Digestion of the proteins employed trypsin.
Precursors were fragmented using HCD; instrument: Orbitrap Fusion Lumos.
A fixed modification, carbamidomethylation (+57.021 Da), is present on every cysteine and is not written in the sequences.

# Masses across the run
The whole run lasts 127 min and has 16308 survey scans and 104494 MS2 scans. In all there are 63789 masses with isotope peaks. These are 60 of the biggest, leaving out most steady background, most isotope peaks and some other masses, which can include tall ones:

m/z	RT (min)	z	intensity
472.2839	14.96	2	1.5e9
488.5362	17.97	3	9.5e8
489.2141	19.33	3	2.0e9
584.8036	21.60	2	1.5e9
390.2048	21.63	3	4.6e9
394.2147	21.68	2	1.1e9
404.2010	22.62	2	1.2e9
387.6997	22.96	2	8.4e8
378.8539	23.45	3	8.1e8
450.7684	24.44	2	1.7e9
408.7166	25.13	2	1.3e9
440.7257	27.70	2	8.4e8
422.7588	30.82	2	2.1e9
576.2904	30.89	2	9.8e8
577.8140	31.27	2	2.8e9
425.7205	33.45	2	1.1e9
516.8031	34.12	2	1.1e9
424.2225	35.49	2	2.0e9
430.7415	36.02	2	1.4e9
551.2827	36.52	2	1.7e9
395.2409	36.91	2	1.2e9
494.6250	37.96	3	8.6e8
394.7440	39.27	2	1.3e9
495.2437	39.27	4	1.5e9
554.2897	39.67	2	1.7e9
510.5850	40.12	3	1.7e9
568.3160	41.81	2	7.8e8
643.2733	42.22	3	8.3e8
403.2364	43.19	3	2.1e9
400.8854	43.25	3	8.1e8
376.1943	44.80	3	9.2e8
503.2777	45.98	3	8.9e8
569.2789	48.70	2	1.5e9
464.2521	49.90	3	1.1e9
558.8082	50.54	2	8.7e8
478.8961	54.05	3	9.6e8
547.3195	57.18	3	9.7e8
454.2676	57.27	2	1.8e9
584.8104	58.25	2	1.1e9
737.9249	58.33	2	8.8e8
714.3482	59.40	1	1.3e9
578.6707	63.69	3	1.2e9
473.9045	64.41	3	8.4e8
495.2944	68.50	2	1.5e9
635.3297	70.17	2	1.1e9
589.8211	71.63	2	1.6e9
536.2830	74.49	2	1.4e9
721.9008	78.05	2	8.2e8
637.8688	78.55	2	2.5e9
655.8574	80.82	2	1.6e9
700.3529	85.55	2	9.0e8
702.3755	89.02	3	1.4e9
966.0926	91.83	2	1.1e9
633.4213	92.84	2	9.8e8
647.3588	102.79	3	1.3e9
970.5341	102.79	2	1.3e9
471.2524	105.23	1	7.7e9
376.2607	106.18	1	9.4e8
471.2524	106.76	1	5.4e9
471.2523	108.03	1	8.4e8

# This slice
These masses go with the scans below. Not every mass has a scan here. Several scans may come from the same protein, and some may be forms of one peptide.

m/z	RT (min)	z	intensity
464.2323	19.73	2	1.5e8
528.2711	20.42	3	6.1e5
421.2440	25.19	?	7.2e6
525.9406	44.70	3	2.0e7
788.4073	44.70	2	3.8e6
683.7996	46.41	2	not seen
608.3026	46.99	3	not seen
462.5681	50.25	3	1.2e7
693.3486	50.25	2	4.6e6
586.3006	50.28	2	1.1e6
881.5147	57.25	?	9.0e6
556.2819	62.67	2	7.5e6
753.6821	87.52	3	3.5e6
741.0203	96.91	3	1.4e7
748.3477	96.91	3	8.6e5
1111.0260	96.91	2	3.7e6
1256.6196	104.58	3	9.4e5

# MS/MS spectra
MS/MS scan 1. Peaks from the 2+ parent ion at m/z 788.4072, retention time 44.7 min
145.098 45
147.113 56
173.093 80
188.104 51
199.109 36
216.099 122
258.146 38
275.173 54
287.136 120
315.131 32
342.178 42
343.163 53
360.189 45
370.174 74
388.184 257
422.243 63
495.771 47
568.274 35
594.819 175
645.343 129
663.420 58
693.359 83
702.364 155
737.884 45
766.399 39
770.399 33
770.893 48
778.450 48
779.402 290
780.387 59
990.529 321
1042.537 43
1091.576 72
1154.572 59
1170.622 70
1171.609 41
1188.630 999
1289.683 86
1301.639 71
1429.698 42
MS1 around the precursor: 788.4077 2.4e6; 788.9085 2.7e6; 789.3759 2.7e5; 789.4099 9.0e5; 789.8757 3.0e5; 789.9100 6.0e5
Annotated peaks:
mz,ion
145.10,a2
147.11,y1
173.09,b2
188.10,int. NT-CO
199.11,int. TP
216.10,int. NT
258.15,y2-NH3
275.17,y2
287.14,b3
360.19,a4
370.17,b4-H2O
388.18,b4
422.24,y3
495.77,y8^2
568.27,b6-H2O
594.82,y10^2
645.34,y11^2
663.42,y5
693.36,y12-H2O^2
702.36,y12^2
737.88,y13^2
778.45,y6
779.40,precursor-H2O^2
990.53,y8
1091.58,y9
1154.57,b11
1170.62,y10-H2O
1171.61,y10-NH3
1188.63,y10
1289.68,y11
1301.64,b12
1429.70,b13
ID: TANTPTPDDKLFQK
Chance of being right: 99%
Close rivals: none

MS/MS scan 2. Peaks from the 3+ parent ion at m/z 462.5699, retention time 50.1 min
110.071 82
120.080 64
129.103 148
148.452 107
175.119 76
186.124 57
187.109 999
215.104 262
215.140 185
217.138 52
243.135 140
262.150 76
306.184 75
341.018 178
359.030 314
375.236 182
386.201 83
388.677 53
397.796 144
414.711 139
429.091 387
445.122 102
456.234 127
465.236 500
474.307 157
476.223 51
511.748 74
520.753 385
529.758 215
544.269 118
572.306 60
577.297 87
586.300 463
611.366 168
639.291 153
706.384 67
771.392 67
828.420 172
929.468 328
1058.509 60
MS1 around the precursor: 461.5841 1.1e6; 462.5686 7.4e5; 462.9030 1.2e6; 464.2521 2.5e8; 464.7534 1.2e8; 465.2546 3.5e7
Annotated peaks:
mz,ion
110.07,immonium H
175.12,y1
187.11,a2
215.10,b2
215.14,int. LE-CO
243.14,int. LE
262.15,y2
306.18,y5^2
375.24,y3
386.20,y6^2
414.71,y7^2
456.23,y8-H2O^2
465.24,y8^2
474.31,y4
520.75,y9-H2O^2
529.76,y9^2
577.30,y10-H2O^2
586.30,y10^2
611.37,y5
771.39,y6
828.42,y7
929.47,y8
1058.51,y9
ID: DVLETGCHVLSR
Chance of being right: 99%
Close rivals: none

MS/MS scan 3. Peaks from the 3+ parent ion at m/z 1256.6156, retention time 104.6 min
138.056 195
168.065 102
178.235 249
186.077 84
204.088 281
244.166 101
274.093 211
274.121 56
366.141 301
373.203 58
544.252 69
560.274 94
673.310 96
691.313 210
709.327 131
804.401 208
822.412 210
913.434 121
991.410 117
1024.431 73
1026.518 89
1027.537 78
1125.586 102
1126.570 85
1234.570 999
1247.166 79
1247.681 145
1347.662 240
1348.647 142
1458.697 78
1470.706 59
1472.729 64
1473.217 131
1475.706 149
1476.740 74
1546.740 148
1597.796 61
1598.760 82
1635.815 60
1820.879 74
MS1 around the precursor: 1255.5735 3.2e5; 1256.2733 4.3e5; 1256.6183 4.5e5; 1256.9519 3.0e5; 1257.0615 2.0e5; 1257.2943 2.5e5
Annotated peaks:
mz,ion
244.17,y2
274.12,int. CL
373.20,y3
544.25,b5-H2O
691.31,b6-H2O
709.33,b6
804.40,b7-H2O
822.41,b7
1024.43,y8
1234.57,y10
1347.66,y11
1458.70,y12-NH3
1473.22,y26^2
1475.71,y12
1546.74,y13
ID: SLEMTFIPTVEDTGN[+0.9840]VLVCLAQLPIDEMEFEPK selected as M+1
Chance of being right: 85%
Close rivals: SLEMTFIPTVEDTGNVLVCLAQLPIDEMEFEPK selected as M+2, 5%
Deamidation and a 13C precursor both add about 1 Da.

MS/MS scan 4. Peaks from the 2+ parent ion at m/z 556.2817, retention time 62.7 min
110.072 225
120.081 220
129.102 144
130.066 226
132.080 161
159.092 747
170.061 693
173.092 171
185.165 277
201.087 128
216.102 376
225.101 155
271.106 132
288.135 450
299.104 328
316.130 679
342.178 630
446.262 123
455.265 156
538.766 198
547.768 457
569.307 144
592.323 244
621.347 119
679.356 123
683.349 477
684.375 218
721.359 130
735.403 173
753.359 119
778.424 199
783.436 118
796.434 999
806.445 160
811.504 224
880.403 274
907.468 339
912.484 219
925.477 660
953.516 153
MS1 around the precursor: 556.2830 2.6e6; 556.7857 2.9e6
Annotated peaks:
mz,ion
110.07,immonium H
159.09,immonium W
225.10,int. HS
288.14,a2
316.13,b2
342.18,y3
455.27,y4
547.77,precursor-NH3^2
569.31,y5
683.35,y6
753.36,b6-NH3
778.42,y7-H2O
796.43,y7
907.47,y8-H2O
925.48,y8
ID: WEINNIHSV
Chance of being right: 99%
Close rivals: none

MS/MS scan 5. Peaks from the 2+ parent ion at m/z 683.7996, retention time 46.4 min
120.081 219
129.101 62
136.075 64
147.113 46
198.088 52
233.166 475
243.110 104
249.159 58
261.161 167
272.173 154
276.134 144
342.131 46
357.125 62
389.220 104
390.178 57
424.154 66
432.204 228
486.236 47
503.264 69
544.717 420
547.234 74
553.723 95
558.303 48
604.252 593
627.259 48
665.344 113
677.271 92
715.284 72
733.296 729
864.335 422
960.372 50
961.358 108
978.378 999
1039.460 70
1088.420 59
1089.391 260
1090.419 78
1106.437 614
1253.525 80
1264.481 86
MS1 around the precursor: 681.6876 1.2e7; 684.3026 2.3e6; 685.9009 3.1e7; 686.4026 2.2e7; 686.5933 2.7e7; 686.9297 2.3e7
Annotated peaks:
mz,ion
120.08,immonium F
233.17,a2
243.11,int. QN
261.16,b2
272.17,y2
276.13,int. FQ
389.22,b3
390.18,int. FQN
424.15,y7-NH3^2
432.20,y3
486.24,b4-NH3
503.26,b4
544.72,y9-H2O^2
547.23,y4
553.72,y9^2
604.25,y5
627.26,y10^2
715.28,y6-H2O
733.30,y6
864.34,y7
960.37,y8-H2O
961.36,y8-NH3
978.38,y8
1088.42,y9-H2O
1106.44,y9
ID: LFQNMEGDCPR
Chance of being right: 99%
Close rivals: none

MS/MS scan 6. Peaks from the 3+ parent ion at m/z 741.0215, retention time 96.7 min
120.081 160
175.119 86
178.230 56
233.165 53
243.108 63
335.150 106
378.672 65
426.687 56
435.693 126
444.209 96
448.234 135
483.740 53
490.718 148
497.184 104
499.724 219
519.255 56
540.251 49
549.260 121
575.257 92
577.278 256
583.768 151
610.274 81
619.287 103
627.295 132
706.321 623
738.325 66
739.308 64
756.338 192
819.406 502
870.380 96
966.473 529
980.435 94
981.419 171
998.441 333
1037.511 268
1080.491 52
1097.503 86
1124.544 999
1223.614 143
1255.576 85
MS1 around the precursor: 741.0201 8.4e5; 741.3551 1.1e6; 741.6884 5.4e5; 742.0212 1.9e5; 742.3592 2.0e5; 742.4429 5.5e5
Annotated peaks:
mz,ion
120.08,immonium F
175.12,y1
243.11,int. NQ
335.15,y2
448.23,y3
483.74,y7^2
497.18,b5-NH3
519.26,y8^2
577.28,y4
627.30,b6
706.32,y5
738.33,b7-H2O
739.31,b7-NH3
756.34,b7
819.41,y6
870.38,b8
966.47,y7
980.44,b9-H2O
981.42,b9-NH3
998.44,b9
1037.51,y8
1097.50,b10
1124.54,y9
1223.61,y10
1255.58,b12
ID: QPAGCLENQVSAFLEEICR
Chance of being right: 99%
Close rivals: none

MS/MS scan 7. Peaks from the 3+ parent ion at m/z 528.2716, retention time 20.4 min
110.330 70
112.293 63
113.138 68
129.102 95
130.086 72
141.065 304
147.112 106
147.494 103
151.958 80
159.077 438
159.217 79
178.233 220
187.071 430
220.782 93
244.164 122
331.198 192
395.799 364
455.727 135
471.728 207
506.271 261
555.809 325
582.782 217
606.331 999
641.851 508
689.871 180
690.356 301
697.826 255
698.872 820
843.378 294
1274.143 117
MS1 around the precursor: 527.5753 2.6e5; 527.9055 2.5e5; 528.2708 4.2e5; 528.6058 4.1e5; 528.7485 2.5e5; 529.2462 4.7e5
Annotated peaks:
mz,ion
129.10,y1-H2O
130.09,y1-NH3
147.11,y1
159.08,a2
187.07,b2
331.20,y3
506.27,y9^2
555.81,y10^2
606.33,y11^2
641.85,y12^2
689.87,y13-H2O^2
690.36,y13-NH3^2
698.87,y13^2
ID: GENATVNQRPANPSK
Chance of being right: 99%
Close rivals: none

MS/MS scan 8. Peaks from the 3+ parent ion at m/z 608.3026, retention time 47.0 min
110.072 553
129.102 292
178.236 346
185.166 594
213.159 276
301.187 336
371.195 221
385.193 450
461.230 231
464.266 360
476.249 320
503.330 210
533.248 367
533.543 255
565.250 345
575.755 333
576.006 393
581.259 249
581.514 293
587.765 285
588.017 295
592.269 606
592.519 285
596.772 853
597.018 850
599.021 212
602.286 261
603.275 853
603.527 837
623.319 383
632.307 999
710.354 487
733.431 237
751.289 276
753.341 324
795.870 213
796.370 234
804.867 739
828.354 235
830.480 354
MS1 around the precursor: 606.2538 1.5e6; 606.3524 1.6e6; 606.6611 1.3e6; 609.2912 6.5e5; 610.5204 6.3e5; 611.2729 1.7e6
Annotated peaks:
mz,ion
129.10,y1-H2O
185.17,a2
213.16,b2
476.25,y4
623.32,y5
710.35,y6
795.87,y13-H2O^2
796.37,y13-NH3^2
804.87,y13^2
ID: LVYREYTDASFSNQK selected as M+2
Chance of being right: 75%
Close rivals: anything else, 25%

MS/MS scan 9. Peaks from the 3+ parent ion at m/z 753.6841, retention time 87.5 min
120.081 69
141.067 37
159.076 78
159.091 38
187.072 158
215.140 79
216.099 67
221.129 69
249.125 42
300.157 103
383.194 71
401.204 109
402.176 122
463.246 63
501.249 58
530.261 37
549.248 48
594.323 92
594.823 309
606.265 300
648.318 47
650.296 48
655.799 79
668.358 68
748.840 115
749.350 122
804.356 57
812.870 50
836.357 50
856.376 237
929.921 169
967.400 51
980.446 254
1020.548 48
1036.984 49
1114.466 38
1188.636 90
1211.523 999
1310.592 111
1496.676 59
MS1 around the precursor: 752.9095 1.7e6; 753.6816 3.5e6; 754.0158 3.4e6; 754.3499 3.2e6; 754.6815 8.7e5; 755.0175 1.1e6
Annotated peaks:
mz,ion
120.08,immonium F
159.08,a2
159.09,immonium W
187.07,b2
215.14,int. IT
216.10,int. SQ
221.13,int. TF-CO
249.13,int. TF
300.16,b3
383.19,b4-H2O
401.20,b4
402.18,int. SQW
463.25,y3
501.25,int. SQWV
530.26,b5-H2O
549.25,int. FSQW
606.27,y9^2
655.80,y10^2
748.84,y11^2
804.36,y12-NH3^2
812.87,y12^2
836.36,y6
929.92,y14^2
967.40,y7
980.45,y15^2
1036.98,y16^2
1114.47,y8
1211.52,y9
1310.59,y10
1496.68,y11
ID: GEITFSQWVPFMEEDCRK
Chance of being right: 99%
Close rivals: none

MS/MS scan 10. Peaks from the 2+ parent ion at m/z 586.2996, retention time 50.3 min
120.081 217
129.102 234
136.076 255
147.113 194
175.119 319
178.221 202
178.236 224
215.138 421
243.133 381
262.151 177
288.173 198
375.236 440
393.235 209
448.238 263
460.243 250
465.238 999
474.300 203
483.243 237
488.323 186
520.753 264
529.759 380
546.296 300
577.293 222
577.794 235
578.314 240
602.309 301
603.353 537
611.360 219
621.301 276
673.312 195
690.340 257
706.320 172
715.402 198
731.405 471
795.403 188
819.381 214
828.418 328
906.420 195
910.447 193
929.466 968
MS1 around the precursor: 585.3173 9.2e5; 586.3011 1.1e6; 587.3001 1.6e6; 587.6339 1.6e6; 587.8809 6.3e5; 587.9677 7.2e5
Against scan 2, the neutral mass is about 214.10 Da lighter. The two peak together, so the shorter may have broken off the longer in the ion source. Recurring here: that scan's y2, y3, y4, y5, y7, y8, y8^2 and y9^2.
Annotated peaks:
mz,ion
175.12,y1
215.14,a2
243.13,b2
262.15,y2
375.24,y3
465.24,y8^2
474.30,y4
520.75,y9-H2O^2
529.76,y9^2
577.29,precursor-H2O^2
577.79,precursor-NH3^2
611.36,y5
828.42,y7
910.45,b8
929.47,y8
ID: LETGCHVLSR
Chance of being right: 99%
Close rivals: none

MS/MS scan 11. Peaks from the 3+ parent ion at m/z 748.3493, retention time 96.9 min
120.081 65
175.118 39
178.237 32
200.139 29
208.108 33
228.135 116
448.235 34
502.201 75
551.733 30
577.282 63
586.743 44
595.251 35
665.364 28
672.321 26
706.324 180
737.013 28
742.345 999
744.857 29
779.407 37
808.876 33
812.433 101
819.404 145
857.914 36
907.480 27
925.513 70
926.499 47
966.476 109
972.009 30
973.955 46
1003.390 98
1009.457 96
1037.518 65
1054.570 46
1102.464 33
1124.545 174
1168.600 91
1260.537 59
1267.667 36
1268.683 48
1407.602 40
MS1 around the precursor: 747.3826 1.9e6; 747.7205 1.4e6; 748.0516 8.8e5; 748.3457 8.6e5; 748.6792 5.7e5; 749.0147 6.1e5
Relative to scan 6, this peptide measures about 21.98 Da heavier. The peaks in common include that scan's y1, y3, y4, y5, y6, y7, y8 and y9.
Annotated peaks:
mz,ion
120.08,immonium F
175.12,y1
200.14,int. QV-CO
208.11,b2-H2O
228.14,int. QV
448.24,y3
577.28,y4
706.32,y5
742.35,precursor-H2O^3
808.88,y13^2
819.40,y6
966.48,y7
973.96,y16^2
1003.39,b9-NH3
1009.46,y17^2
1037.52,y8
1102.46,b10-NH3
1124.55,y9
1260.54,b12-NH3
1407.60,b13-NH3
ID: QPAGCLENQVSAFLEEICR, carrying a sodium ion in place of a proton (+21.982 Da) at an undetermined site
Chance of being right: 90%
Close rivals: none

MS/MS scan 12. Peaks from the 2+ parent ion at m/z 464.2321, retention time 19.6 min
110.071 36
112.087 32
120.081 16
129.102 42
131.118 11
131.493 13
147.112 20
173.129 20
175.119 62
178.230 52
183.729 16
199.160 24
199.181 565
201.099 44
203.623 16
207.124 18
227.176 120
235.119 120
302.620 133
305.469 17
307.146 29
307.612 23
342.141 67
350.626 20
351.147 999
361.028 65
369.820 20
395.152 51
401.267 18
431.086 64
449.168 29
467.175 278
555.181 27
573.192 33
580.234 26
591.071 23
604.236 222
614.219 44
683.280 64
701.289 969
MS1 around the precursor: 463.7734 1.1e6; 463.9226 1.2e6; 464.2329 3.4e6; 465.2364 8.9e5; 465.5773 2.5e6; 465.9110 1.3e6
Annotated peaks:
mz,ion
110.07,immonium H
129.10,y1-H2O
147.11,y1
199.18,a2
207.12,int. PH-CO
227.18,b2
235.12,int. PH
302.62,y4^2
307.15,y2
351.15,y5^2
395.15,int. PHC
467.18,y3
555.18,int. PHCC
604.24,y4
701.29,y5
ID: IIPHCCK
Chance of being right: 99%
Close rivals: none

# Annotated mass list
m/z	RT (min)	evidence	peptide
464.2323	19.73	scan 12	IIPHCCK
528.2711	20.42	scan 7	GENATVNQRPANPSK
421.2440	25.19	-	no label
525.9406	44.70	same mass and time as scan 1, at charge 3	TANTPTPDDKLFQK
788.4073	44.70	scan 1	TANTPTPDDKLFQK
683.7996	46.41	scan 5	LFQNMEGDCPR
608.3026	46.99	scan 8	LVYREYTDASFSNQK selected as M+2 (uncertain)
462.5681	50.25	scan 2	DVLETGCHVLSR
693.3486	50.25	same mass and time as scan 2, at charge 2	DVLETGCHVLSR
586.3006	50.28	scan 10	LETGCHVLSR
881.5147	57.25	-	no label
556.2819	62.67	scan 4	WEINNIHSV
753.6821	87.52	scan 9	GEITFSQWVPFMEEDCRK
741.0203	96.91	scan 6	QPAGCLENQVSAFLEEICR
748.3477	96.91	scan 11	QPAGCLENQVSAFLEEICR and a sodium ion in place of a proton (+21.982 Da), position not fixed by the fragments
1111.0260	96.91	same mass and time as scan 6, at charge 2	QPAGCLENQVSAFLEEICR
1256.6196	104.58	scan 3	SLEMTFIPTVEDTGN[+0.9840]VLVCLAQLPIDEMEFEPK selected as M+1